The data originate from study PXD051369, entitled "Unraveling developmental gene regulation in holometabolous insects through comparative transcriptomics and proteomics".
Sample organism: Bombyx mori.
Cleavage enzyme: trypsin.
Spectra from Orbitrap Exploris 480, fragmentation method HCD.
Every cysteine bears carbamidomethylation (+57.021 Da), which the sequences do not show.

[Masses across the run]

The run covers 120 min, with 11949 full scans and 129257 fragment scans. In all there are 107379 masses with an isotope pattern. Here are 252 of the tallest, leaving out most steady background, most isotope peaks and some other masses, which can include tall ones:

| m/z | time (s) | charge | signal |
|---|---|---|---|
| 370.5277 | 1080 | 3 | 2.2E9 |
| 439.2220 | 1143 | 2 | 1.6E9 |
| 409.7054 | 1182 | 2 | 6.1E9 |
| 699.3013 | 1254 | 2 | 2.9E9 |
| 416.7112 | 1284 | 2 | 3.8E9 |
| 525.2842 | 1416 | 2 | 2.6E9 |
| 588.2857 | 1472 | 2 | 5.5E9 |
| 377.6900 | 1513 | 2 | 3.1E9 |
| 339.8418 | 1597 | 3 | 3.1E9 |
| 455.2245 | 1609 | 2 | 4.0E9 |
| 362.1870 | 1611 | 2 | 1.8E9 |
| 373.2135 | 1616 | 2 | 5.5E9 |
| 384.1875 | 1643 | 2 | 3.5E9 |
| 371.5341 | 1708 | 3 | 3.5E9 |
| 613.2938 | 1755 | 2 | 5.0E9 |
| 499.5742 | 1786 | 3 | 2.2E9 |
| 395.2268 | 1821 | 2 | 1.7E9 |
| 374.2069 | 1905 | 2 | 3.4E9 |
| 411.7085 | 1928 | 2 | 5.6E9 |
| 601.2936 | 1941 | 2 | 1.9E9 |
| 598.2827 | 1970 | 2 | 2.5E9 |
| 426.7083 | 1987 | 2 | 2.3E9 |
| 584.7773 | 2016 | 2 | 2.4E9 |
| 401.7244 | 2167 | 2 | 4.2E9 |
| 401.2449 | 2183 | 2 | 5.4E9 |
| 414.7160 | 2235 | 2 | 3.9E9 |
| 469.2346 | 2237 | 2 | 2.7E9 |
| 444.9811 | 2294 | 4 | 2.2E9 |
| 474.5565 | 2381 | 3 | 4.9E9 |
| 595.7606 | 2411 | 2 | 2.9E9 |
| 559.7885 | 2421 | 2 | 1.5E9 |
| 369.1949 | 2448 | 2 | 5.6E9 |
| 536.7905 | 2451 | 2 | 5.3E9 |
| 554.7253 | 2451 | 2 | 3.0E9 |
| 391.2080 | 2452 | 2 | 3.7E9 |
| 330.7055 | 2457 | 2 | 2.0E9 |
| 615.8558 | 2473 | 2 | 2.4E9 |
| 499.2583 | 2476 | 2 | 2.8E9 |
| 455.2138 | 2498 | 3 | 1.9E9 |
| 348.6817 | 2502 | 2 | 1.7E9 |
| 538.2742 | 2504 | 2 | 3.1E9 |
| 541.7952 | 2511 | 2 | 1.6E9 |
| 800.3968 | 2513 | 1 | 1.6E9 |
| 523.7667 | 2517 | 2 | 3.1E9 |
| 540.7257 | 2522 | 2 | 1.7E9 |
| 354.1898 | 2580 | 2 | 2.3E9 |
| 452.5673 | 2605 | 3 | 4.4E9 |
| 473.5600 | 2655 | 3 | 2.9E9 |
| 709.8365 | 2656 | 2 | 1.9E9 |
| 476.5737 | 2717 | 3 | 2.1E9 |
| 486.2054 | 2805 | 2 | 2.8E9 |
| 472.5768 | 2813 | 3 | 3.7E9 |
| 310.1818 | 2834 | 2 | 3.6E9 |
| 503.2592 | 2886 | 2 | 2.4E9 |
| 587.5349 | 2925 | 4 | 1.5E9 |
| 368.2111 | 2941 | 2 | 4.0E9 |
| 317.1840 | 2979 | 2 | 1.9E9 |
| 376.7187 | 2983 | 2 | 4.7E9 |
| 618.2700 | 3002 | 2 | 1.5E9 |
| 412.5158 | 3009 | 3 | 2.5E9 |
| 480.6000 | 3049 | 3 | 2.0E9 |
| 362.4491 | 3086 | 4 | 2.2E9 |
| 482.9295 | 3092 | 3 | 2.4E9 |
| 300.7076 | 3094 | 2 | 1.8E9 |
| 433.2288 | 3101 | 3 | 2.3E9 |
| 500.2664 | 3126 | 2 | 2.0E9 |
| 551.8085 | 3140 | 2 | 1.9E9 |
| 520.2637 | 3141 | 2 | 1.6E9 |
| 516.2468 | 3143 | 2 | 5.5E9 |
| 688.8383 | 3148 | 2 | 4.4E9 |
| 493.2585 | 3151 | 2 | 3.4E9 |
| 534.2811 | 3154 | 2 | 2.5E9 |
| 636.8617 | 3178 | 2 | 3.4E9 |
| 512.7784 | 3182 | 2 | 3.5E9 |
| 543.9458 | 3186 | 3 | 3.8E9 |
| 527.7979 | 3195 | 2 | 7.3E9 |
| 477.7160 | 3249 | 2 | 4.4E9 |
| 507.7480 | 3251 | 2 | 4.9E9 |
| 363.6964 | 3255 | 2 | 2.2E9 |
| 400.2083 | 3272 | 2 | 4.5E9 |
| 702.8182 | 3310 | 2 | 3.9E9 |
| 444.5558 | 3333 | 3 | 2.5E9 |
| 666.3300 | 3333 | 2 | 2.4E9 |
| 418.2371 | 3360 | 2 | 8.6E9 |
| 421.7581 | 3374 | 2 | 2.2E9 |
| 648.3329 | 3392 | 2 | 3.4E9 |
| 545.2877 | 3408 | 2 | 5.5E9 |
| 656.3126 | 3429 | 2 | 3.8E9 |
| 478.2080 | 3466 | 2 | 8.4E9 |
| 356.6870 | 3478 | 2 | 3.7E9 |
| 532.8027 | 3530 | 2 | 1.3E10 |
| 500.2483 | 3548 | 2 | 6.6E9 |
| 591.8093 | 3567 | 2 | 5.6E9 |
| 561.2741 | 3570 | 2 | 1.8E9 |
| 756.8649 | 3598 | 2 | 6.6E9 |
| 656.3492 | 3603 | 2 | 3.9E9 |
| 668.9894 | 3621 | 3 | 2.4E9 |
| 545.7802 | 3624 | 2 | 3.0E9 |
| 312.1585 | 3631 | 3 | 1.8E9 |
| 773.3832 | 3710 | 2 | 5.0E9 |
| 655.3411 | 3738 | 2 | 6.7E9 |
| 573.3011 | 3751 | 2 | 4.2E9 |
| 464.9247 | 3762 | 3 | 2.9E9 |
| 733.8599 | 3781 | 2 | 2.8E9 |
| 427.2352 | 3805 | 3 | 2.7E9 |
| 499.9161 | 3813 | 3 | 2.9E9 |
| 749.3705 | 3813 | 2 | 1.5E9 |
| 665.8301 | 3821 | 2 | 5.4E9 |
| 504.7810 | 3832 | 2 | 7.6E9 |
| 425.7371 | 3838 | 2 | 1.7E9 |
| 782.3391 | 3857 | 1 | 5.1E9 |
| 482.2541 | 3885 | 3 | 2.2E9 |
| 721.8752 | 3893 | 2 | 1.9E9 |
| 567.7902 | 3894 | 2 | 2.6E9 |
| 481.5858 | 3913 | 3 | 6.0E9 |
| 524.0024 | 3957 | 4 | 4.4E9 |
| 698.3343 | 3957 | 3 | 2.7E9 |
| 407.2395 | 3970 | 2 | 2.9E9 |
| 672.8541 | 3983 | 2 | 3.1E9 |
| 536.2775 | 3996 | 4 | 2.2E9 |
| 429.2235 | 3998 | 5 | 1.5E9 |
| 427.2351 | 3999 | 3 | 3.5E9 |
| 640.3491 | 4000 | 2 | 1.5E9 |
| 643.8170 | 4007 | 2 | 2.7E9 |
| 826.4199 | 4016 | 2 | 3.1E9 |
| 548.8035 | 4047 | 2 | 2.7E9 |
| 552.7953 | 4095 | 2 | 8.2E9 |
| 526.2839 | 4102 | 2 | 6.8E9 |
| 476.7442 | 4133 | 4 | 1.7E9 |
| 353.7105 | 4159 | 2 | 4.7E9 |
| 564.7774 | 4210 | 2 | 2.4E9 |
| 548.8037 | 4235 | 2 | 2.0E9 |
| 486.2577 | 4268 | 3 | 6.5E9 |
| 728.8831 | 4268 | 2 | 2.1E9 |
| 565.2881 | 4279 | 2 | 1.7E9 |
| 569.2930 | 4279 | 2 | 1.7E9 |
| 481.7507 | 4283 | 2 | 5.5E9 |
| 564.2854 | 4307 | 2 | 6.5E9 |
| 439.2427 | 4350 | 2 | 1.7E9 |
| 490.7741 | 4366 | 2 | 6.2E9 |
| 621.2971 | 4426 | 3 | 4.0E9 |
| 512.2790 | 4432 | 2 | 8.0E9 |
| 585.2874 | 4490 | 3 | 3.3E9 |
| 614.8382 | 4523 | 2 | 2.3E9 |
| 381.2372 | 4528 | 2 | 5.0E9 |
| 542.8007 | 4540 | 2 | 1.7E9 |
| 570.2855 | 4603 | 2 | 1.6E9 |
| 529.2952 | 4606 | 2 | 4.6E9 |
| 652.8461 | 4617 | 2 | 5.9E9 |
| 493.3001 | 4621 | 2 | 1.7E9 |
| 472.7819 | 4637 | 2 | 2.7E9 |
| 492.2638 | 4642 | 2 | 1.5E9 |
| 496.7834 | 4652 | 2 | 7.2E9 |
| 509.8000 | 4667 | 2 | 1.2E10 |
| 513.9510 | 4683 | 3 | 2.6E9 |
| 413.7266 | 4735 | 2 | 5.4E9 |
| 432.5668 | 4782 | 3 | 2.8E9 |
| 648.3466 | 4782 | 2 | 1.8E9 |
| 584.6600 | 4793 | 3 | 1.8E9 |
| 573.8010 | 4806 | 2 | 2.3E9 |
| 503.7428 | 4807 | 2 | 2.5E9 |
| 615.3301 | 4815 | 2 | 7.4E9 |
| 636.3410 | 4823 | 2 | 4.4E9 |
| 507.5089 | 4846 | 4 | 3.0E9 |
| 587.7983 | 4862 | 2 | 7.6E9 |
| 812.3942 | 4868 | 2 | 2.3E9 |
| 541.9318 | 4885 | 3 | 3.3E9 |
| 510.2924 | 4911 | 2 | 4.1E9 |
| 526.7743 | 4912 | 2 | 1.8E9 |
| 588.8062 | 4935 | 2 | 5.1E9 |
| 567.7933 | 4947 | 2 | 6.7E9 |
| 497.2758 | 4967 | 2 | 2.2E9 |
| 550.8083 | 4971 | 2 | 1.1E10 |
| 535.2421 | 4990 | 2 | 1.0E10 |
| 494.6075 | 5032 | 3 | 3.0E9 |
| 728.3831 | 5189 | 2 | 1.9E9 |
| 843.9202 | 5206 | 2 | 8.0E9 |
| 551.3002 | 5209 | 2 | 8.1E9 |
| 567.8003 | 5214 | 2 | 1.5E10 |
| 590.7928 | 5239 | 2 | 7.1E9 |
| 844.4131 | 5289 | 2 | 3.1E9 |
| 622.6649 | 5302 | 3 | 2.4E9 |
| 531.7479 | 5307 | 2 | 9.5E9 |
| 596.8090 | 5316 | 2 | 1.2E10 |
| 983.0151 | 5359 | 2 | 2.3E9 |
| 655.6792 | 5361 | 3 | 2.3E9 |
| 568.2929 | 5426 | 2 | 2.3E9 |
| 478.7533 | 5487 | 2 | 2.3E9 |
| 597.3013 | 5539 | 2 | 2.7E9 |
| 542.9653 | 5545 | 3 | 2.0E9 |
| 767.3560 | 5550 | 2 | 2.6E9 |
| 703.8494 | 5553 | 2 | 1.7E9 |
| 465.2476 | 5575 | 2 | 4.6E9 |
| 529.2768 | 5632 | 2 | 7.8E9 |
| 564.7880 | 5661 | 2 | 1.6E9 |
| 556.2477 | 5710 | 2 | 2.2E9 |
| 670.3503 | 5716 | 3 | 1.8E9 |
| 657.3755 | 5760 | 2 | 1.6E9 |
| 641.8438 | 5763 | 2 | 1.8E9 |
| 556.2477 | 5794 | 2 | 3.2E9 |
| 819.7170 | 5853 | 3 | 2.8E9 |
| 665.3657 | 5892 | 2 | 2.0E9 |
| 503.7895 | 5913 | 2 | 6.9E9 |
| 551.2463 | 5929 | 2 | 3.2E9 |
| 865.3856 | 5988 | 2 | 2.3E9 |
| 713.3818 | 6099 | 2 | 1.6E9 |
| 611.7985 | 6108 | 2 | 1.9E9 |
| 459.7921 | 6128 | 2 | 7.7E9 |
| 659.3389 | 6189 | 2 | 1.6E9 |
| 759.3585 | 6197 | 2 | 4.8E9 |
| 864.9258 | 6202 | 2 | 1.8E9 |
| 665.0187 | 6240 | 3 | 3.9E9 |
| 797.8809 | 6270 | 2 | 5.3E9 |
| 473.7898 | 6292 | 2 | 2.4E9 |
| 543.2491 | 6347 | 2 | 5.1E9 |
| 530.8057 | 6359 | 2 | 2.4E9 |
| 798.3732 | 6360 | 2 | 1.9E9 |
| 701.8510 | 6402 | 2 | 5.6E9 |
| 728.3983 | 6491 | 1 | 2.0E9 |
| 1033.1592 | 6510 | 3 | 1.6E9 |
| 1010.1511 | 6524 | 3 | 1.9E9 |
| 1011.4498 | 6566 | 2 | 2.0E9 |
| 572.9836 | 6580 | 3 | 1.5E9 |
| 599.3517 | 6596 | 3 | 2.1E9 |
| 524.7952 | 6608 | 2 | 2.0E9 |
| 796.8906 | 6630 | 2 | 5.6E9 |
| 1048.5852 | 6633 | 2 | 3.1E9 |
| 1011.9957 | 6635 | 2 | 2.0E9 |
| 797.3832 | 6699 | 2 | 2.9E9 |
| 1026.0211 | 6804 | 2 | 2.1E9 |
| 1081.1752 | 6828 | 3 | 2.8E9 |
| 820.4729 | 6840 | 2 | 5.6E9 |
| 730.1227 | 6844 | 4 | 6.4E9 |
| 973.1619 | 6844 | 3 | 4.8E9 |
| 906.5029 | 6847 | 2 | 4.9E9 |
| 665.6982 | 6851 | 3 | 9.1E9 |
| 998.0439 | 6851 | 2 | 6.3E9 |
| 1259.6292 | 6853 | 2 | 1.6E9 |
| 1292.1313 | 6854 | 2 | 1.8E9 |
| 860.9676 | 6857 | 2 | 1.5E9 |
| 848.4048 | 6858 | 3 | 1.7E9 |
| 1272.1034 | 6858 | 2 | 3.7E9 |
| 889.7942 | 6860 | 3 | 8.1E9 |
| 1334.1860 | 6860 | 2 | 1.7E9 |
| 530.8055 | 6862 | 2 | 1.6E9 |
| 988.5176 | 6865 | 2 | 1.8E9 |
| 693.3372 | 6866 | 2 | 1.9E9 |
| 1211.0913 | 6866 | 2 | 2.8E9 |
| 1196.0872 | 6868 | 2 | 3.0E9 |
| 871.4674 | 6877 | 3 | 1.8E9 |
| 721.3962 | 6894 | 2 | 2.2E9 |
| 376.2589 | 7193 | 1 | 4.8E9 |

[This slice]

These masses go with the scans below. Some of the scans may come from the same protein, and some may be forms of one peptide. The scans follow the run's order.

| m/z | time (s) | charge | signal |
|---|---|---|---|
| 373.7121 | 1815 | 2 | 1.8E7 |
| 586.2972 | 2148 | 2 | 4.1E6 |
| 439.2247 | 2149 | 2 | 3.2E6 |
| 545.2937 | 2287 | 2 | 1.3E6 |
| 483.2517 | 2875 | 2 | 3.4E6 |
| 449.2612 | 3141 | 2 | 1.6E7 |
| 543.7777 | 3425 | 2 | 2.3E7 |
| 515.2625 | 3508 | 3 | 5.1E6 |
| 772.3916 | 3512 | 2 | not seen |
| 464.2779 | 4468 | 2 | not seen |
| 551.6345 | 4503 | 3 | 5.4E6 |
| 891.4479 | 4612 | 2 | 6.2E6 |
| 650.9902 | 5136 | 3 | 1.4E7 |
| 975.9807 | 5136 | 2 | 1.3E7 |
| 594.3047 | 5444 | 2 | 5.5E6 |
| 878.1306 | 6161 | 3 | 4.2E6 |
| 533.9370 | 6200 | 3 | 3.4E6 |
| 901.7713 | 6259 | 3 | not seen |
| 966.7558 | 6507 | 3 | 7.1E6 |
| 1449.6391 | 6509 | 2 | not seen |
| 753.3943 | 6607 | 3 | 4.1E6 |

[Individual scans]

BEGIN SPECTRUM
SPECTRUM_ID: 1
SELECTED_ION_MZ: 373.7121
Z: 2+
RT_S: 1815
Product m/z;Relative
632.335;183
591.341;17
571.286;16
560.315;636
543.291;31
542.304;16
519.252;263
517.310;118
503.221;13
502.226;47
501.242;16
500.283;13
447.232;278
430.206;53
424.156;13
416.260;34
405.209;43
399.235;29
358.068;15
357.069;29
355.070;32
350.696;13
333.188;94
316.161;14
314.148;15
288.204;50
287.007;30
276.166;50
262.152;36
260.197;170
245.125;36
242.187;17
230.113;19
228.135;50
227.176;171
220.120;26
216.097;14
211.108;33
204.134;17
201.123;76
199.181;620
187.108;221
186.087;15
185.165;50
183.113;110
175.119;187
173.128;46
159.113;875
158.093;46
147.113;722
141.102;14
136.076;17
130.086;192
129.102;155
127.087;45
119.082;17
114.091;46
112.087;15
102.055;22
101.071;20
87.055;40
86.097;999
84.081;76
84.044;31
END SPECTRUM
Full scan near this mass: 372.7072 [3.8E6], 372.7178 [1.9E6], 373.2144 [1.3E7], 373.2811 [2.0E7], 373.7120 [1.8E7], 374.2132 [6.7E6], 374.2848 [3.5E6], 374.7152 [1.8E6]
Annotated peaks: 86.097 [immonium L/I], 87.055 [immonium N], 112.087 [immonium R-NH3], 158.093 [y1-NH3], 159.113 [a2], 175.119 [y1], 186.087 [int. NA], 187.108 [b2], 228.135 [int. LN], 245.125 [y2-NH3], 262.152 [y2], 316.161 [y3-NH3], 333.188 [y3], 430.206 [y4-NH3], 447.232 [y4], 542.304 [y5-H2O], 543.291 [y5-NH3], 560.315 [y5]
Proposed peptides:
1. SVLNASR 0.90
Source protein: G-protein coupled receptors family 2 profile 2 domain-containing protein (A0A8R2ALP7)

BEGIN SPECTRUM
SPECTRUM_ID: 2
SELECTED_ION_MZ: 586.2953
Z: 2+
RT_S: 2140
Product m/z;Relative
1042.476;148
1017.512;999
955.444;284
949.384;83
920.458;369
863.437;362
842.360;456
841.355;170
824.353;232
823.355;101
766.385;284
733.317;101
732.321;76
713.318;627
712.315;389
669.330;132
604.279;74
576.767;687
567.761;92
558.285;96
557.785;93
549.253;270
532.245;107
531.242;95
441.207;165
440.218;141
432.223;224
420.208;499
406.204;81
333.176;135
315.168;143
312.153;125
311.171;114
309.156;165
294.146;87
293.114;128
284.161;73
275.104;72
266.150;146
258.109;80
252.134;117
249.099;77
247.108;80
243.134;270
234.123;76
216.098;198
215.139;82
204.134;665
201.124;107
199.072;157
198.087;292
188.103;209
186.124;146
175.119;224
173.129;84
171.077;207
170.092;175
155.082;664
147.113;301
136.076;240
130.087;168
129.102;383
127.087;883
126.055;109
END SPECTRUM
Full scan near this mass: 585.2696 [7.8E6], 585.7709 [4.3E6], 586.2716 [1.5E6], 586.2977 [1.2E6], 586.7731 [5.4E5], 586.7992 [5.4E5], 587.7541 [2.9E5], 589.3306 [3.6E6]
Annotated peaks: 127.087 [a2], 155.082 [b2], 175.119 [y1], 234.123 [b3-H2O], 252.134 [b3], 309.156 [b4], 406.204 [b5], 432.223 [y8²⁺], 557.785 [y11²⁺], 558.285 [y11²⁺+i], 669.330 [y6], 766.385 [y7], 863.437 [y8], 920.458 [y9], 1017.512 [y10]
Proposed peptides:
1. GPPGPPPPNADR 0.99
Source protein: Uncharacterized protein (A0A8R1WHV7)

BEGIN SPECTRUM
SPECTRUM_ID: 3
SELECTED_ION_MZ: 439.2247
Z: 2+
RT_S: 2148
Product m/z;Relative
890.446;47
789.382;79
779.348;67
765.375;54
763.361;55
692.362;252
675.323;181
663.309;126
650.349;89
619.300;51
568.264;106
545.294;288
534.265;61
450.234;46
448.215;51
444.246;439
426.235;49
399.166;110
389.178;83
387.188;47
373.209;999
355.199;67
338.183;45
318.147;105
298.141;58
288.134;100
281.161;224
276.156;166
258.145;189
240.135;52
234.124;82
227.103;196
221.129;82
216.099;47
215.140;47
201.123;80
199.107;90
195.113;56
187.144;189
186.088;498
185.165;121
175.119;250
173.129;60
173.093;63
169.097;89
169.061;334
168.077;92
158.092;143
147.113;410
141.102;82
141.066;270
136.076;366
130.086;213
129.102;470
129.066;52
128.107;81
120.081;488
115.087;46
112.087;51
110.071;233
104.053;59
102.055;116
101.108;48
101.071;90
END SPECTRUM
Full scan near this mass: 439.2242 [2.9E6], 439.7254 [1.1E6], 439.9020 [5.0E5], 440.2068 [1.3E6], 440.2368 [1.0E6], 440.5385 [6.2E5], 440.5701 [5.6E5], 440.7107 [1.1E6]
Annotated peaks: 101.108 [immonium K], 102.055 [immonium E], 120.081 [immonium F], 129.102 [y1-H2O], 130.086 [y1-NH3], 141.102 [int. AP-CO], 147.113 [y1], 158.092 [a2], 168.077 [b2-H2O], 169.061 [b2-NH3], 169.097 [int. AP], 173.093 [int. TA], 186.088 [b2], 199.107 [int. PE-CO], 227.103 [int. PE], 258.145 [y2-H2O], 276.156 [y2], 298.141 [int. APE], 355.199 [y3-H2O], 373.209 [y3], 426.235 [y4-H2O], 444.246 [y4], 545.294 [y5], 692.362 [y6], 789.382 [y7-NH3]
Proposed peptides:
1. ANFTAPEK 0.99
Source protein: Uncharacterized protein (A0A8R1WHV7)

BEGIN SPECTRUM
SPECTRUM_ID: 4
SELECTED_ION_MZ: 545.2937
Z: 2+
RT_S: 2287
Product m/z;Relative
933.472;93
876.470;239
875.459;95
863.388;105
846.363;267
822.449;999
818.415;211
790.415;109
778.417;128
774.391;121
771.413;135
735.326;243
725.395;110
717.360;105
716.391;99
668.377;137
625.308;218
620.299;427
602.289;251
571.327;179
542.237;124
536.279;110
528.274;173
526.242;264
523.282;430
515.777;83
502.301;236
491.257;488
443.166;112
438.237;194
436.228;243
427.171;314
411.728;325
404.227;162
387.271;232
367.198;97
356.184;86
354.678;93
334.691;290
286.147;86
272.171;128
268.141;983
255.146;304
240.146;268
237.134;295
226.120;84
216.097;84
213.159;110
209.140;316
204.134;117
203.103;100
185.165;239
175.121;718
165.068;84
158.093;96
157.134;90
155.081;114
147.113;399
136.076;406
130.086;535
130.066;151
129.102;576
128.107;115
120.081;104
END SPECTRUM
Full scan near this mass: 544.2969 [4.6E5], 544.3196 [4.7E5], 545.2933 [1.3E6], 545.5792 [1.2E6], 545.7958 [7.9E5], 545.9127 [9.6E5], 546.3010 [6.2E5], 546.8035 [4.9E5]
Annotated peaks: 158.093 [y1-NH3], 175.121 [y1], 240.146 [a2], 255.146 [y2-NH3], 268.141 [b2], 272.171 [y2], 334.691 [y6²⁺], 411.728 [y8²⁺], 571.327 [y5], 668.377 [y6], 717.360 [b7], 725.395 [y7], 818.415 [b8], 822.449 [y8]
Proposed peptides:
1. (pyro)-QRPGPPTTPR 0.99
Source protein: Uncharacterized protein (A0A8R1WHV7)

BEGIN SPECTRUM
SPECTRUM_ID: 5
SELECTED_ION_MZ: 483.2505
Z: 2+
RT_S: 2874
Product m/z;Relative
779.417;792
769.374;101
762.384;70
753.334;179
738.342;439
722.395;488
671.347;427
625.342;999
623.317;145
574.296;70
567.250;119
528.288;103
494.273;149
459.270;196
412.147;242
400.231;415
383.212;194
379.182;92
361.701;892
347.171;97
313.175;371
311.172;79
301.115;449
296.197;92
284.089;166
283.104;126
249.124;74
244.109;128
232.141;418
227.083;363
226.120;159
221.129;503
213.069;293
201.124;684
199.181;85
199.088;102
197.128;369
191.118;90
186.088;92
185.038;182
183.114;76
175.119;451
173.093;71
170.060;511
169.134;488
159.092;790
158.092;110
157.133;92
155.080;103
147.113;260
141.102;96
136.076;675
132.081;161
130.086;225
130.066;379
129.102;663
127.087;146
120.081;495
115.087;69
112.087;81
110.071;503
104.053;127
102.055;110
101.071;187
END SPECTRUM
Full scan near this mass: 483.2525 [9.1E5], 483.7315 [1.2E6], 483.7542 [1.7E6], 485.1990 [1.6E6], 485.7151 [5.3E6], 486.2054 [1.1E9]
Annotated peaks: 101.071 [immonium Q], 112.087 [immonium R-NH3], 158.092 [y1-NH3], 159.092 [immonium W], 175.119 [y1], 244.109 [b2], 313.175 [y5²⁺], 361.701 [y6²⁺], 400.231 [y3], 528.288 [y4], 625.342 [y5], 722.395 [y6], 762.384 [y7-NH3], 779.417 [y7]
Proposed peptides:
1. WGPPQPQR 0.99
Source protein: Uncharacterized protein (A0A8R1WHV7)

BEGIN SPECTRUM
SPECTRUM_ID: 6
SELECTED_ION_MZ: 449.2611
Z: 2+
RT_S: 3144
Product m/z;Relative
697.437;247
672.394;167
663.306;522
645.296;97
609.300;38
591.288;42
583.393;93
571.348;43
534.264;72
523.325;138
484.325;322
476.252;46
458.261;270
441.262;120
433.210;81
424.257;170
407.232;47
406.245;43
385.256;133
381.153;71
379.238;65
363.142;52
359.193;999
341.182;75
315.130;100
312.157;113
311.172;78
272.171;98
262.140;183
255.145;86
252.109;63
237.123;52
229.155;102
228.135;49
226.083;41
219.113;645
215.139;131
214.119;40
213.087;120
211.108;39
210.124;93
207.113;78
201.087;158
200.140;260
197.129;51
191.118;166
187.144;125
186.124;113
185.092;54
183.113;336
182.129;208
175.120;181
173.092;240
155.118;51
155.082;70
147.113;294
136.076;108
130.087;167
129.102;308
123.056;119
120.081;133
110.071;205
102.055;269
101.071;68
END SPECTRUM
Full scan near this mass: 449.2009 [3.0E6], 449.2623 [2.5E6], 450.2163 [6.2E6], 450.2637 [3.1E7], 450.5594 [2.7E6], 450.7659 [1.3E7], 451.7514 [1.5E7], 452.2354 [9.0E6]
Annotated peaks: 102.055 [immonium E], 173.092 [a2], 175.120 [y1], 201.087 [b2], 255.145 [y2-NH3], 272.171 [y2], 315.130 [b3], 385.256 [y3], 484.325 [y4], 583.393 [y5], 697.437 [y6]
Proposed peptides:
1. AENVVLPR 0.99
Source protein: L-type lectin-like domain-containing protein (A0A8R2R1W2)

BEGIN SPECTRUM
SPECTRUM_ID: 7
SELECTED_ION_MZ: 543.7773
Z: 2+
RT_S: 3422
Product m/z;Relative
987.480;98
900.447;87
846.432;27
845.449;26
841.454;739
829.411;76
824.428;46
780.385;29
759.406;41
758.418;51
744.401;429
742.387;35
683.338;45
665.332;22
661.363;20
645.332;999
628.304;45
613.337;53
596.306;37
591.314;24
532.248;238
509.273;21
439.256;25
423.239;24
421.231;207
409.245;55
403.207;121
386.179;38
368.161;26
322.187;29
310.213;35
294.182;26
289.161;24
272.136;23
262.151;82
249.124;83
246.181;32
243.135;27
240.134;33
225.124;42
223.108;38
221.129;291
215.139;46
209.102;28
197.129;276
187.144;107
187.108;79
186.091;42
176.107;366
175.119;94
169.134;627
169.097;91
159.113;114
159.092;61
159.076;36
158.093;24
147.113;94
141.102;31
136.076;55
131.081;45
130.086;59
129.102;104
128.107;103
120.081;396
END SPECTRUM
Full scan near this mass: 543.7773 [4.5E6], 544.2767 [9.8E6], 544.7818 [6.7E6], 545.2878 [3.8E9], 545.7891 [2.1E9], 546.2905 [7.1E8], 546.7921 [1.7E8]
Annotated peaks: 120.081 [immonium F], 129.102 [y1-H2O], 130.086 [y1-NH3], 136.076 [immonium Y], 147.113 [y1], 159.113 [a2], 169.097 [b2-H2O], 187.108 [b2], 240.134 [b3-H2O], 246.181 [y2], 409.245 [y3], 596.306 [y5-NH3], 613.337 [y5], 829.411 [y7], 900.447 [y8], 987.480 [y9]
Proposed peptides:
1. VSASEGFYVK 0.99
Source protein: Replication protein A small subunit (BmRPA3, Q5TLD1)

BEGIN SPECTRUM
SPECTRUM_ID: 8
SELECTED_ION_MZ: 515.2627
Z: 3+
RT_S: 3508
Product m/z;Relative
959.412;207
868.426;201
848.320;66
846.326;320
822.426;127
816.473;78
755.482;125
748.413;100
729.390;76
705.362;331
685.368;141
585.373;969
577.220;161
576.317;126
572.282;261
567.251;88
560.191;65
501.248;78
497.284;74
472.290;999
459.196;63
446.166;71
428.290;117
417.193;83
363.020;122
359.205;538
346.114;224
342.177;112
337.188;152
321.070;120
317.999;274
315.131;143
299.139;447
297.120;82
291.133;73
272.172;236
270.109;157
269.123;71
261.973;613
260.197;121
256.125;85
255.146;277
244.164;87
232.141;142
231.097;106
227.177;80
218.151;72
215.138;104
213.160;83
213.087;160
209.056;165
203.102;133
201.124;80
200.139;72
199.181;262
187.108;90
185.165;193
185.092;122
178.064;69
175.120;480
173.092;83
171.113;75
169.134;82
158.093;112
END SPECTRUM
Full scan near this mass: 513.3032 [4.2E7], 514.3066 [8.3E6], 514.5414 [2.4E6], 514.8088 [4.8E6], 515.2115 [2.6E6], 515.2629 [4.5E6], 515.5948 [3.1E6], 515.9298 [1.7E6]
Annotated peaks: 158.093 [y1-NH3], 171.113 [int. GI], 175.120 [y1], 185.092 [int. SP], 199.181 [int. II-CO], 201.124 [int. IS], 213.087 [int. PD], 227.177 [int. II], 255.146 [y2-NH3], 270.109 [int. PDG], 272.172 [y2], 321.070 [int. CC], 342.177 [y3-NH3], 359.205 [y3], 417.193 [b3], 472.290 [y4], 560.191 [b4-NH3], 577.220 [b4], 585.373 [y5], 755.482 [y7], 846.326 [b7], 959.412 [b8]
Proposed peptides:
1. KQCCPDGIIISPR 0.99
Source protein: G-protein coupled receptors family 2 profile 2 domain-containing protein (A0A8R2ALP7)

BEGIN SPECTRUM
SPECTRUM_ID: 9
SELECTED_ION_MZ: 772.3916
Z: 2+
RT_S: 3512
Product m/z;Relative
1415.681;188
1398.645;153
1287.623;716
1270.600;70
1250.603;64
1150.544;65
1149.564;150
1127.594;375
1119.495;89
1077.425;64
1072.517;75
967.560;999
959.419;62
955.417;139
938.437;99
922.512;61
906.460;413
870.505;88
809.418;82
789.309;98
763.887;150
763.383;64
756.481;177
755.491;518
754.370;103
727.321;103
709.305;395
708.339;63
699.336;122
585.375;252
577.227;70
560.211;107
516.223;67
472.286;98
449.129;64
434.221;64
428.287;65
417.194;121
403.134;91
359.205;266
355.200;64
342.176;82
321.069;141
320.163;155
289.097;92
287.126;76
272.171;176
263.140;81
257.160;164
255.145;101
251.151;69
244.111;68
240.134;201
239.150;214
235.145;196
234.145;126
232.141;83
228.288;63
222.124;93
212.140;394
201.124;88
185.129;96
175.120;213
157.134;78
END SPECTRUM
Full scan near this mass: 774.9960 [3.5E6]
The same neutral mass as scan 8, at another charge and at about the same time. Recurring here: that scan's b4, b8, y1, y2, y3, y4, y5 and y7.
Annotated peaks: 175.120 [y1], 201.124 [int. IS], 239.150 [b2-H2O], 240.134 [b2-NH3], 255.145 [y2-NH3], 257.160 [b2], 272.171 [y2], 289.097 [int. QC], 321.069 [int. CC], 342.176 [y3-NH3], 359.205 [y3], 417.194 [b3], 449.129 [int. QCC], 472.286 [y4], 577.227 [b4], 585.375 [y5], 699.336 [y12-H2O²⁺], 708.339 [y12²⁺], 755.491 [y7], 763.383 [p-H2O²⁺], 763.887 [p-NH3²⁺], 789.309 [b6], 870.505 [y8], 959.419 [b8], 967.560 [y9], 1127.594 [y10], 1270.600 [y11-NH3], 1287.623 [y11], 1398.645 [y12-NH3], 1415.681 [y12]
Proposed peptides:
1. KQCCPDGIIISPR 0.99
Source protein: G-protein coupled receptors family 2 profile 2 domain-containing protein (A0A8R2ALP7)

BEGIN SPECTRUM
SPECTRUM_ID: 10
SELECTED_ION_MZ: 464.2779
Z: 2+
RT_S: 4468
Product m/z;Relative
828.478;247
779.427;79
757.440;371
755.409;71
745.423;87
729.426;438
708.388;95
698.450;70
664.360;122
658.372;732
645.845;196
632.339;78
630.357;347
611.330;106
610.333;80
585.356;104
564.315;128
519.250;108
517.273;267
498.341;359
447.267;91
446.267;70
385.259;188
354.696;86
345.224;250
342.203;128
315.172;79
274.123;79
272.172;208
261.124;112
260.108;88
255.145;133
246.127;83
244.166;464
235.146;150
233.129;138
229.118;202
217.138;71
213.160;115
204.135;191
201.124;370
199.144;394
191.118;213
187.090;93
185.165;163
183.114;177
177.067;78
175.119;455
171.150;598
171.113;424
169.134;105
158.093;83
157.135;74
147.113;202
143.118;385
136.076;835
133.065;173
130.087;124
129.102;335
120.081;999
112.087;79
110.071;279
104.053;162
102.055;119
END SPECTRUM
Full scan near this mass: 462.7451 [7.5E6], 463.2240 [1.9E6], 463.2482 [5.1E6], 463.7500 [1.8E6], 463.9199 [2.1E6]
Annotated peaks: 112.087 [immonium R-NH3], 143.118 [a2], 158.093 [y1-NH3], 171.113 [b2], 175.119 [y1], 255.145 [y2-NH3], 272.172 [y2], 385.259 [y3], 498.341 [y4], 658.372 [y5], 757.440 [y6], 828.478 [y7]
Proposed peptides:
1. VAVCILPR 0.99
Source protein: Uncharacterized protein (A0A8R1WHV7)

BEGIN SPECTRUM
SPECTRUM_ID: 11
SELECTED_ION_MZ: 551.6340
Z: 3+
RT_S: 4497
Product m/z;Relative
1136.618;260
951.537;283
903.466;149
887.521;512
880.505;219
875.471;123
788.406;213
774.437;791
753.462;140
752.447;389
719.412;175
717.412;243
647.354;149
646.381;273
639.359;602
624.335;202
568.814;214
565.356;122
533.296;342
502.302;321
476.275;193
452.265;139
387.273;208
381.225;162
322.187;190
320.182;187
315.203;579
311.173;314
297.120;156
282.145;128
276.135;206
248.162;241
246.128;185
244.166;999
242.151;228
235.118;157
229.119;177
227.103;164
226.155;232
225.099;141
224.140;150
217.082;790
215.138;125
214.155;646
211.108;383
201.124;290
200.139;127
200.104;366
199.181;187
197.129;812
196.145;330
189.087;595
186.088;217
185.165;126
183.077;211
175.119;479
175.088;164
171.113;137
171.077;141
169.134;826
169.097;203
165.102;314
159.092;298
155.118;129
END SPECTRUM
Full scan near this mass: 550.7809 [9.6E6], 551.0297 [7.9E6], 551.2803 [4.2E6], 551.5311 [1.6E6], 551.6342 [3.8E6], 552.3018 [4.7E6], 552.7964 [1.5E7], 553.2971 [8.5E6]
Annotated peaks: 175.119 [y1], 214.155 [a2], 224.140 [b2-H2O], 242.151 [b2], 320.182 [y5²⁺], 387.273 [y3], 476.275 [y8²⁺], 502.302 [y4], 568.814 [y10²⁺], 624.335 [y11-NH3²⁺], 639.359 [y5], 752.447 [y6], 880.505 [y7], 951.537 [y8], 1136.618 [y10]
Proposed peptides:
1. QIFQGQAQIHDVLR 0.99
Source protein: L-type lectin-like domain-containing protein (A0A8R2R1W2)

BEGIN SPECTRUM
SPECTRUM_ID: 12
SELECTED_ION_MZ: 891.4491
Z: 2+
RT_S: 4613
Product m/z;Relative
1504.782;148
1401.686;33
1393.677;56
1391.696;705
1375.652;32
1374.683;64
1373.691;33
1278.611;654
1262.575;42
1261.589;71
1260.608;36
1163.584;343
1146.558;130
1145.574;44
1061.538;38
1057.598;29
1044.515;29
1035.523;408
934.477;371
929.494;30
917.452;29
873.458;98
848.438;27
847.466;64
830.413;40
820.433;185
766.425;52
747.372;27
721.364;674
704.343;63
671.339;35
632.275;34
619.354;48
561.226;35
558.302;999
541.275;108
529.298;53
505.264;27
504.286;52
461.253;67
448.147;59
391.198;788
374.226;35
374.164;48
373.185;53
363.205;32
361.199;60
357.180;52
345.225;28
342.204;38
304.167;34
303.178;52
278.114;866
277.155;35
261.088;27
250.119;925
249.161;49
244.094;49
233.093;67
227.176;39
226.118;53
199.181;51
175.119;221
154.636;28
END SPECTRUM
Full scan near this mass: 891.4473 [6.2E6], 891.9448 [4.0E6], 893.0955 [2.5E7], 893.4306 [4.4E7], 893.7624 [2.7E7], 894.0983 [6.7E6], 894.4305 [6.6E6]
Annotated peaks: 175.119 [y1], 199.181 [int. IL-CO], 227.176 [int. IL], 244.094 [int. DQ], 249.161 [int. YI-CO], 250.119 [a2], 261.088 [b2-NH3], 277.155 [int. YI], 278.114 [b2], 303.178 [y2], 342.204 [int. ILD], 357.180 [int. LDQ], 363.205 [a3], 373.185 [b3-H2O], 391.198 [b3], 461.253 [y4], 504.286 [b4], 505.264 [int. YILD], 541.275 [y5-NH3], 558.302 [y5], 704.343 [y6-NH3], 721.364 [y6], 747.372 [b6], 820.433 [y7], 830.413 [b7-H2O], 917.452 [y8-NH3], 934.477 [y8], 1035.523 [y9], 1061.538 [b9], 1145.574 [y10-H2O], 1146.558 [y10-NH3], 1163.584 [y10], 1260.608 [y11-H2O], 1261.589 [y11-NH3], 1278.611 [y11], 1373.691 [y12-H2O], 1391.696 [y12], 1504.782 [y13]
Proposed peptides:
1. NYILDQTNVYPSAQR 0.99
Source protein: Uncharacterized protein (A0A8R1WHV7)

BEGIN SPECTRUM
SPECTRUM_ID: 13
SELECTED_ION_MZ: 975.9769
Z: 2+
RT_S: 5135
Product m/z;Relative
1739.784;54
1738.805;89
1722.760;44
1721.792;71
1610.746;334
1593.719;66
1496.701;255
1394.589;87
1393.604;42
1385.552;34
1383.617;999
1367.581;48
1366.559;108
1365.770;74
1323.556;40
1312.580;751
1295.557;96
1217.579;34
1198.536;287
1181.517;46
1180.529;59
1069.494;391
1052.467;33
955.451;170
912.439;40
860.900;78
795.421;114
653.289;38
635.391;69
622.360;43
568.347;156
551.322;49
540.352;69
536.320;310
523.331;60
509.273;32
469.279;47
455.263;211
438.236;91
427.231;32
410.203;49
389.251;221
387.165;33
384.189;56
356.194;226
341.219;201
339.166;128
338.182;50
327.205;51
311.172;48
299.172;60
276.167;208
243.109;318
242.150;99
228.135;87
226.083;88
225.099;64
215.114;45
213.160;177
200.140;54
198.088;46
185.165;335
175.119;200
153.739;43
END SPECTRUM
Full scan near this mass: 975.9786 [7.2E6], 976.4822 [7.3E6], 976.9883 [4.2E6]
Annotated peaks: 175.119 [y1], 185.165 [a2], 200.140 [int. NL-CO], 213.160 [b2], 215.114 [int. QN-CO], 228.135 [int. NL], 242.150 [int. IQ], 243.109 [int. QN], 276.167 [y2], 299.172 [int. NLA], 341.219 [b3], 356.194 [int. IQN], 389.251 [y3], 427.231 [int. QNLA], 438.236 [b4-NH3], 455.263 [b4], 469.279 [int. IQNL], 536.320 [y4], 540.352 [a5], 551.322 [b5-NH3], 568.347 [b5], 622.360 [b6-NH3], 635.391 [y5], 795.421 [y6], 860.900 [y14-H2O²⁺], 955.451 [y7], 1052.467 [y8-NH3], 1069.494 [y8], 1180.529 [y9-H2O], 1181.517 [y9-NH3], 1198.536 [y9], 1295.557 [y10-NH3], 1312.580 [y10], 1383.617 [y11], 1496.701 [y12], 1593.719 [y13-NH3], 1610.746 [y13], 1721.792 [y14-NH3], 1738.805 [y14]
Proposed peptides:
1. VIQNLANENCCVFLTR 0.99
Source protein: G-protein coupled receptors family 2 profile 2 domain-containing protein (A0A8R2ALP7)

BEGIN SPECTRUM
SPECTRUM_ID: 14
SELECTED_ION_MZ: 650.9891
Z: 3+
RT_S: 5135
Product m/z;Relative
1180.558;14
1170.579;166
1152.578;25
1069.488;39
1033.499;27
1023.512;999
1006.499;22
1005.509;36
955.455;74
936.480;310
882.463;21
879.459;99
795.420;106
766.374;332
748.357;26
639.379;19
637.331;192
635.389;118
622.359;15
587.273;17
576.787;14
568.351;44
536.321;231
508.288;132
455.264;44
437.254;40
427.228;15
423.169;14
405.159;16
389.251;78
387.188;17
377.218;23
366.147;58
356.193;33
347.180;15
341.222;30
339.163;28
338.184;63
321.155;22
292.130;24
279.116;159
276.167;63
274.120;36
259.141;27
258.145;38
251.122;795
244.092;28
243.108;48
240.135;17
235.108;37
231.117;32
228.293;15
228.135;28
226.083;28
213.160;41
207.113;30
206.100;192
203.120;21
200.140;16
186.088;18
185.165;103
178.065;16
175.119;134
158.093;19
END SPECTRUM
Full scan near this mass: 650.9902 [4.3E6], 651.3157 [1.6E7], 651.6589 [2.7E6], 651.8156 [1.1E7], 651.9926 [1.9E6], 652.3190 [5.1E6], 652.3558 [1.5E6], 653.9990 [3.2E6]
The same neutral mass as scan 13, in a different charge state and at about the same time. The peaks in common include scan 13's y1, y2, y3, y4, y5, y6, y7 and y8.
Annotated peaks: 158.093 [y1-NH3], 175.119 [y1], 185.165 [a2], 213.160 [b2], 259.141 [y2-NH3], 276.167 [y2], 341.222 [b3], 356.193 [int. IQN], 389.251 [y3], 427.228 [int. QNLA], 437.254 [b4-H2O], 455.264 [b4], 536.321 [y4], 568.351 [b5], 622.359 [b6-NH3], 635.389 [y5], 639.379 [b6], 795.420 [y6], 882.463 [b8], 955.455 [y7], 1069.488 [y8]
Proposed peptides:
1. VIQNLANENCCVFLTR 0.99
Source protein: G-protein coupled receptors family 2 profile 2 domain-containing protein (A0A8R2ALP7)

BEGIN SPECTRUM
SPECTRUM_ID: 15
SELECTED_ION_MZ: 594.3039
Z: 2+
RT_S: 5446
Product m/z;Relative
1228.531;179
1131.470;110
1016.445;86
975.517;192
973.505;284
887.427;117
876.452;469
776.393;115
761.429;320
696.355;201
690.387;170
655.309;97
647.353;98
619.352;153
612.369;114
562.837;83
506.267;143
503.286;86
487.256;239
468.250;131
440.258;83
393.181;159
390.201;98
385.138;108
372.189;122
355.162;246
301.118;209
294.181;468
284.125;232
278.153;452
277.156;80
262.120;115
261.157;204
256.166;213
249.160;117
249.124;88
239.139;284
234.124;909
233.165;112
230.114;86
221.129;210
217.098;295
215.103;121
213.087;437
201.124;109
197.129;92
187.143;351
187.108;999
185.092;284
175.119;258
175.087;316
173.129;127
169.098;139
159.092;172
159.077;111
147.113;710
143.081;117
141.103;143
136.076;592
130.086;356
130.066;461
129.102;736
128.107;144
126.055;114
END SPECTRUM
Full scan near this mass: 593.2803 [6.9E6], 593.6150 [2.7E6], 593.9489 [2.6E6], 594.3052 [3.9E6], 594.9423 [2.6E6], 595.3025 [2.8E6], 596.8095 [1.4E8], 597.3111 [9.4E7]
Annotated peaks: 129.102 [y1-H2O], 130.086 [y1-NH3], 147.113 [y1], 187.108 [a2], 215.103 [b2], 256.166 [int. AAL], 278.153 [y2], 284.125 [int. PDA], 355.162 [int. PDAA], 393.181 [y3], 468.250 [int. PDAAL], 487.256 [y9²⁺], 506.267 [y4], 619.352 [y5], 690.387 [y6], 761.429 [y7], 876.452 [y8], 973.505 [y9]
Proposed peptides:
1. DVPDAALLDMK 0.99
Source protein: Uncharacterized protein (A0A8R1WHV7)

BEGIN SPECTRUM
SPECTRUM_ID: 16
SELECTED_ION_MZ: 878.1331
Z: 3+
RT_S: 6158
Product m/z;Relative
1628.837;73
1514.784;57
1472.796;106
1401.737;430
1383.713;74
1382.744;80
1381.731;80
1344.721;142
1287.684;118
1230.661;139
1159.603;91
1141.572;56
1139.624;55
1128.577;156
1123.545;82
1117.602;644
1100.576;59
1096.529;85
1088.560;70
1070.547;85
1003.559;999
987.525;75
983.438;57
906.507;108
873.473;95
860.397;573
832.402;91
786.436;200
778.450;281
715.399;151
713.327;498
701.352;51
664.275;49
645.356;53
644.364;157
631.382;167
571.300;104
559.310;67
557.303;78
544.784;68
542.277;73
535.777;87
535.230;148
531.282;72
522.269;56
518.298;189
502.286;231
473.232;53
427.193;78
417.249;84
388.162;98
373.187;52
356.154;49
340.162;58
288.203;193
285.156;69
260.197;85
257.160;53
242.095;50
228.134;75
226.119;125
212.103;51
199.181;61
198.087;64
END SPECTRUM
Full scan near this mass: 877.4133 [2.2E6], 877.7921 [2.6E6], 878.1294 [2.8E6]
Annotated peaks: 212.103 [int. NP], 226.119 [int. PQ], 228.134 [int. IN], 285.156 [int. GIN], 288.203 [y2], 340.162 [int. NPQ], 373.187 [int. PQF], 417.249 [y3], 502.286 [y8²⁺], 518.298 [y4], 531.282 [b5], 535.777 [b12-H2O²⁺], 544.784 [b12²⁺], 559.310 [y9²⁺], 571.300 [b13-H2O²⁺], 631.382 [y5], 644.364 [b6], 701.352 [b17²⁺], 715.399 [b7], 778.450 [y6], 786.436 [b8], 873.473 [b9], 906.507 [y7], 987.525 [b11], 1003.559 [y8], 1070.547 [b12-H2O], 1088.560 [b12], 1100.576 [y9-NH3], 1117.602 [y9], 1141.572 [b13-H2O], 1159.603 [b13], 1230.661 [y10], 1287.684 [y11], 1344.721 [y12], 1383.713 [b17-H2O], 1401.737 [y13], 1472.796 [y14], 1514.784 [b18], 1628.837 [b19]
Proposed peptides:
1. KSDSLLAASGGTAAGGGINPQFLTELR selected as M+1 0.99
Source protein: L-type lectin-like domain-containing protein (A0A8R2R1W2)

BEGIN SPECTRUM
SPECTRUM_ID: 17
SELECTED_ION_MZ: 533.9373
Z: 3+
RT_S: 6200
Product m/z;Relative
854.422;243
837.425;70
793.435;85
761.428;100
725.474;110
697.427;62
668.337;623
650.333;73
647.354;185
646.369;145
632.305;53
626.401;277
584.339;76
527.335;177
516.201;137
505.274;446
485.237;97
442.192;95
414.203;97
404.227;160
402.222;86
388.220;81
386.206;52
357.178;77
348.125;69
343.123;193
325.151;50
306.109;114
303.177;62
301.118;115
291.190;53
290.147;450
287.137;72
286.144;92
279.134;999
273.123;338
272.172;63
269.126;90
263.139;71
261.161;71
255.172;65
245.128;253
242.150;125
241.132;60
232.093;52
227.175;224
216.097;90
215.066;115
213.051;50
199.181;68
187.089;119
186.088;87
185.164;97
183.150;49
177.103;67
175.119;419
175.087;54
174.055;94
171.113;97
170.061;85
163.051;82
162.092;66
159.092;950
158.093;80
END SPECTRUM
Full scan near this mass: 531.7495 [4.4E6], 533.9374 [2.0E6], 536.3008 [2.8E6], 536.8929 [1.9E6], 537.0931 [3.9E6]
Annotated peaks: 158.093 [y1-NH3], 159.092 [immonium W], 171.113 [b2], 175.119 [y1], 242.150 [b3], 303.177 [y2], 357.178 [b4], 386.206 [a5], 404.227 [y3], 414.203 [b5], 505.274 [y4], 650.333 [y5-H2O], 668.337 [y5], 854.422 [y6]
Proposed peptides:
1. IGADGLAFWYTTQR selected as M+1 0.99
Source protein: L-type lectin-like domain-containing protein (A0A8R2R1W2)

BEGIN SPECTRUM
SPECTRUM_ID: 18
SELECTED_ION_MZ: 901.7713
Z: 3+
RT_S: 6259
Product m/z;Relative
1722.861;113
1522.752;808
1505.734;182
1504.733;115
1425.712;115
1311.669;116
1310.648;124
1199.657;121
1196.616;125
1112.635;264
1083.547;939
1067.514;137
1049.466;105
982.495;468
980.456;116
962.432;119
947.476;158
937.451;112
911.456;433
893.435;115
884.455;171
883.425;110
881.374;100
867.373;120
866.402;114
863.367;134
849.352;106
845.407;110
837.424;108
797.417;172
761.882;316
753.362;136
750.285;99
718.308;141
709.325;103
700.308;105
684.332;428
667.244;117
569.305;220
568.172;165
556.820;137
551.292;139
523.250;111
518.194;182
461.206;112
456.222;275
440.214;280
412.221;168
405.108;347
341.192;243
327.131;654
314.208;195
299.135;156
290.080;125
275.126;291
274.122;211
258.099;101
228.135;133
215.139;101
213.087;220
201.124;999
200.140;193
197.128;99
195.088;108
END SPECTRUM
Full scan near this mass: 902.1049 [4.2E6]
Annotated peaks: 195.088 [int. GH], 197.128 [int. IT-H2O], 200.140 [int. NI-CO], 201.124 [b2], 213.087 [int. PD], 215.139 [int. IT], 228.135 [int. NI], 274.122 [int. LC], 290.080 [int. CE], 314.208 [b3], 327.131 [int. PDN], 341.192 [y3], 405.108 [int. CED], 440.214 [int. LPDN], 456.222 [y4], 518.194 [int. LCED], 551.292 [y5-H2O], 568.172 [int. CEDY], 569.305 [y5], 684.332 [y6], 700.308 [b6-H2O], 718.308 [b6], 753.362 [y14-NH3²⁺], 761.882 [y14²⁺], 797.417 [y7], 863.367 [b7-H2O], 881.374 [b7], 893.435 [y8-H2O], 911.456 [y8], 962.432 [b8-H2O], 980.456 [b8], 982.495 [y9], 1049.466 [b9-H2O], 1083.547 [y10], 1196.616 [y11], 1425.712 [y13], 1504.733 [y14-H2O], 1505.734 [y14-NH3], 1522.752 [y14], 1722.861 [y16]
Proposed peptides:
1. TVLCEDYVSLPDNITANIDIDGHK selected as M+1 0.99
Source protein: Replication protein A small subunit (BmRPA3, Q5TLD1)

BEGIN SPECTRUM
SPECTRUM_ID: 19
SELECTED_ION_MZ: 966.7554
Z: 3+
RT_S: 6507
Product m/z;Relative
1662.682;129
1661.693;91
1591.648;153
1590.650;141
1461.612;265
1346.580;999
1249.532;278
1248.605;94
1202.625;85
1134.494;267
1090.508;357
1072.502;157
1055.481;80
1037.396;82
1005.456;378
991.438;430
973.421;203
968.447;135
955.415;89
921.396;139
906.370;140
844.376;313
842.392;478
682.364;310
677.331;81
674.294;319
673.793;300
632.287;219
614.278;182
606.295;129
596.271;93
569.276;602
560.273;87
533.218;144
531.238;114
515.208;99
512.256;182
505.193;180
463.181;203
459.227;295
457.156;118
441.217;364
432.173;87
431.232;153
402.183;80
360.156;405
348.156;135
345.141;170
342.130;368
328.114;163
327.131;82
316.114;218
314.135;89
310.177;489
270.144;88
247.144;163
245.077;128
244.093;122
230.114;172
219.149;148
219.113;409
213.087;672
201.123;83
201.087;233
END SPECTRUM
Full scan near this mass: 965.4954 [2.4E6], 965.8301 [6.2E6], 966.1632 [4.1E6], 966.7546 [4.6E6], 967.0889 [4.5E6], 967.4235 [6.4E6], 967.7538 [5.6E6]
Annotated peaks: 201.087 [int. AE], 213.087 [int. PD], 219.113 [int. FA], 219.149 [int. FV-CO], 230.114 [int. TQ], 244.093 [int. QD], 245.077 [int. ED], 247.144 [int. FV], 270.144 [b3-H2O], 310.177 [y2], 314.135 [int. DTP], 316.114 [int. AED], 327.131 [int. TQD-H2O], 328.114 [int. DPD], 342.130 [int. EDP], 345.141 [int. TQD], 348.156 [int. FAE], 360.156 [int. PDF], 402.183 [int. CLGA], 432.173 [int. STQD], 441.217 [y3], 457.156 [int. EDPD], 459.227 [int. PDFV], 463.181 [int. FAED], 505.193 [int. PDEY], 512.256 [y4], 531.238 [b5], 569.276 [y5], 606.295 [int. PDFVF], 614.278 [b6-H2O], 632.287 [b6], 673.793 [y11²⁺], 674.294 [y11²⁺+i], 677.331 [int. PDFVFA], 682.364 [y6], 842.392 [y7], 844.376 [b8], 973.421 [b9-H2O], 991.438 [b9], 1005.456 [y8], 1072.502 [b10-H2O], 1090.508 [b10], 1134.494 [y9], 1249.532 [y10], 1346.580 [y11], 1461.612 [y12], 1590.650 [y13], 1591.648 [y13+i], 1661.693 [y14]
Proposed peptides:
1. VSTQDTPDFVFAEDPDEYCLGAMYK 0.99
Source protein: G-protein coupled receptors family 2 profile 2 domain-containing protein (A0A8R2ALP7)

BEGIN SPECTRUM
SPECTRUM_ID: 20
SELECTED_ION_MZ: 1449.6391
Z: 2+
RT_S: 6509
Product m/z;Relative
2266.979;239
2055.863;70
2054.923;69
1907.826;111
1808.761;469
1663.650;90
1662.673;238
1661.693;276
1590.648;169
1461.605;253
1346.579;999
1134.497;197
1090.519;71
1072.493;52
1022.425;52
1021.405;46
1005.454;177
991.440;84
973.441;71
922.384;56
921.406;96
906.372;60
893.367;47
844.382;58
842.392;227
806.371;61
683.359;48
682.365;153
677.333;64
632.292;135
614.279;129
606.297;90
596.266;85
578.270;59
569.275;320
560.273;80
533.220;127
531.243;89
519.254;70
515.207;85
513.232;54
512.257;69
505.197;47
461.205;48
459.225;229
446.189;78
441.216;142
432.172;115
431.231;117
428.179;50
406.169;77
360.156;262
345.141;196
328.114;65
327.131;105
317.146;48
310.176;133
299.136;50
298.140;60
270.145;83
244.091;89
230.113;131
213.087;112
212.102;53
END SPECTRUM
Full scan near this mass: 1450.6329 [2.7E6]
Same neutral mass as scan 19, at another charge and at about the same time. Recurring here: that scan's y6, y7, y8, y9, y11, y12, y13 and y14.
Annotated peaks: 212.102 [int. TQ-H2O], 213.087 [int. PD], 230.113 [int. TQ], 244.091 [int. QD], 270.145 [b3-H2O], 299.136 [int. STQ-H2O], 310.176 [y2], 317.146 [int. STQ], 327.131 [int. TQD-H2O], 328.114 [int. DPD], 345.141 [int. TQD], 360.156 [int. PDF], 432.172 [int. STQD], 441.216 [y3], 446.189 [int. TQDT], 459.225 [int. PDFV], 461.205 [int. TPDF], 505.197 [int. PDEY], 512.257 [y4], 513.232 [b5-H2O], 531.243 [b5], 569.275 [y5], 606.297 [int. PDFVF], 614.279 [b6-H2O], 632.292 [b6], 677.333 [int. PDFVFA], 682.365 [y6], 842.392 [y7], 844.382 [b8], 973.441 [b9-H2O], 991.440 [b9], 1005.454 [y8], 1072.493 [b10-H2O], 1090.519 [b10], 1134.497 [y9], 1346.579 [y11], 1461.605 [y12], 1590.648 [y13], 1661.693 [y14], 1808.761 [y15], 1907.826 [y16], 2266.979 [y19]
Proposed peptides:
1. VSTQDTPDFVFAEDPDEYCLGAMYK 0.90
Source protein: G-protein coupled receptors family 2 profile 2 domain-containing protein (A0A8R2ALP7)

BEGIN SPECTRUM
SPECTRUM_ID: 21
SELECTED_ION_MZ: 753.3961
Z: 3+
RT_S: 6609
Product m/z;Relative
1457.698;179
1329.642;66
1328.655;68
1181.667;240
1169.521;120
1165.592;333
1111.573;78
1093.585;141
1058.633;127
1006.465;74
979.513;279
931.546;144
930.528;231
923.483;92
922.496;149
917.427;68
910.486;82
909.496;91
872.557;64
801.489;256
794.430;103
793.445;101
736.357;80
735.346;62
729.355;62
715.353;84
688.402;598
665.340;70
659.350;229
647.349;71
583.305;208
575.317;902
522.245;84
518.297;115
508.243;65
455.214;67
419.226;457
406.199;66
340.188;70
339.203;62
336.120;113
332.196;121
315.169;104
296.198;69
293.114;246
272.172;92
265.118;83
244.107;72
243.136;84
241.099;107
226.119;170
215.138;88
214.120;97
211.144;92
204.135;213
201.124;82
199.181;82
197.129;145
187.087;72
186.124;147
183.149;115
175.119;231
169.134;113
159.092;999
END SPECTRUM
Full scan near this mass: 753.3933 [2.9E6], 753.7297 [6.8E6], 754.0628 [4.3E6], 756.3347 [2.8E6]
Annotated peaks: 159.092 [immonium W], 183.149 [int. PL-CO], 186.124 [y2-H2O], 204.135 [y2], 211.144 [int. PL], 215.138 [int. LE-CO], 243.136 [int. LE], 244.107 [int. GW], 265.118 [int. YE-CO], 293.114 [int. YE], 315.169 [y3-NH3], 332.196 [y3], 340.188 [int. EPL], 406.199 [int. YEI], 419.226 [y4], 455.214 [int. PLDE], 518.297 [y5], 575.317 [y6], 583.305 [b5], 688.402 [y7], 729.355 [b12²⁺], 793.445 [b7], 801.489 [y8], 922.496 [b8], 930.528 [y9], 979.513 [b9], 1093.585 [y10], 1165.592 [b10], 1328.655 [b11], 1457.698 [b12]
Proposed peptides:
1. KPLDEPLEGWYEIIGVSQGK 0.99
Source protein: Replication protein A small subunit (BmRPA3, Q5TLD1)

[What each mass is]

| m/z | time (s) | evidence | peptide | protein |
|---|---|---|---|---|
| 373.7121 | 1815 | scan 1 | SVLNASR | G-protein coupled receptors family 2 profile 2 domain-containing protein (A0A8R2ALP7) |
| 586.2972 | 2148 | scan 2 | GPPGPPPPNADR | Uncharacterized protein (A0A8R1WHV7) |
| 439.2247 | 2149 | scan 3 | ANFTAPEK | Uncharacterized protein (A0A8R1WHV7) |
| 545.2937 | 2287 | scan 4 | (pyro)-QRPGPPTTPR | Uncharacterized protein (A0A8R1WHV7) |
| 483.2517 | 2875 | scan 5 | WGPPQPQR | Uncharacterized protein (A0A8R1WHV7) |
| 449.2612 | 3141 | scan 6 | AENVVLPR | L-type lectin-like domain-containing protein (A0A8R2R1W2) |
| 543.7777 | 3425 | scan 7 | VSASEGFYVK | BmRPA3 |
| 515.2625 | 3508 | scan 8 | KQCCPDGIIISPR | G-protein coupled receptors family 2 profile 2 domain-containing protein (A0A8R2ALP7) |
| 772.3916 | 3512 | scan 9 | KQCCPDGIIISPR | G-protein coupled receptors family 2 profile 2 domain-containing protein (A0A8R2ALP7) |
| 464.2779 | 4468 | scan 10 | VAVCILPR | Uncharacterized protein (A0A8R1WHV7) |
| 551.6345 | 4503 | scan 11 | QIFQGQAQIHDVLR | L-type lectin-like domain-containing protein (A0A8R2R1W2) |
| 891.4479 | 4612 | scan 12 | NYILDQTNVYPSAQR | Uncharacterized protein (A0A8R1WHV7) |
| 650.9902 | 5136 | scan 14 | VIQNLANENCCVFLTR | G-protein coupled receptors family 2 profile 2 domain-containing protein (A0A8R2ALP7) |
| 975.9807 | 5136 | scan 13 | VIQNLANENCCVFLTR | G-protein coupled receptors family 2 profile 2 domain-containing protein (A0A8R2ALP7) |
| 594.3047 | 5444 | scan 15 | DVPDAALLDMK | Uncharacterized protein (A0A8R1WHV7) |
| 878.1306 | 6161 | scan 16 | KSDSLLAASGGTAAGGGINPQFLTELR selected as M+1 | L-type lectin-like domain-containing protein (A0A8R2R1W2) |
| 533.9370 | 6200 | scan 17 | IGADGLAFWYTTQR selected as M+1 | L-type lectin-like domain-containing protein (A0A8R2R1W2) |
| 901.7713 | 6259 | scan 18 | TVLCEDYVSLPDNITANIDIDGHK selected as M+1 | BmRPA3 |
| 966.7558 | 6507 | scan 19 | VSTQDTPDFVFAEDPDEYCLGAMYK | G-protein coupled receptors family 2 profile 2 domain-containing protein (A0A8R2ALP7) |
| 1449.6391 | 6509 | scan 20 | VSTQDTPDFVFAEDPDEYCLGAMYK | G-protein coupled receptors family 2 profile 2 domain-containing protein (A0A8R2ALP7) |
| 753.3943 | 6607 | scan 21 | KPLDEPLEGWYEIIGVSQGK | BmRPA3 |

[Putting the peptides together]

- Scans 1, 8, 9, 13, 14, 19 and 20: 4 peptides of G-protein coupled receptors family 2 profile 2 domain-containing protein (A0A8R2ALP7). These scans cover residues 19-31, 61-85, 202-208 and 363-378 of its 407 residues.
- Scans 2, 3, 4, 5, 10, 12 and 15: 7 peptides of Uncharacterized protein (A0A8R1WHV7). These scans cover residues 791-805, 817-824, 838-856, 985-994, 998-1005 and 1043-1054 of its 1282 residues.
- Scans 6, 11, 16 and 17: 4 peptides of L-type lectin-like domain-containing protein (A0A8R2R1W2). These scans cover residues 102-115, 218-225, 318-331 and 411-437 of its 505 residues.
- Scans 7, 18 and 21: 3 peptides of Replication protein A small subunit (BmRPA3, Q5TLD1). These scans cover residues 44-53 and 66-109 of its 134 residues.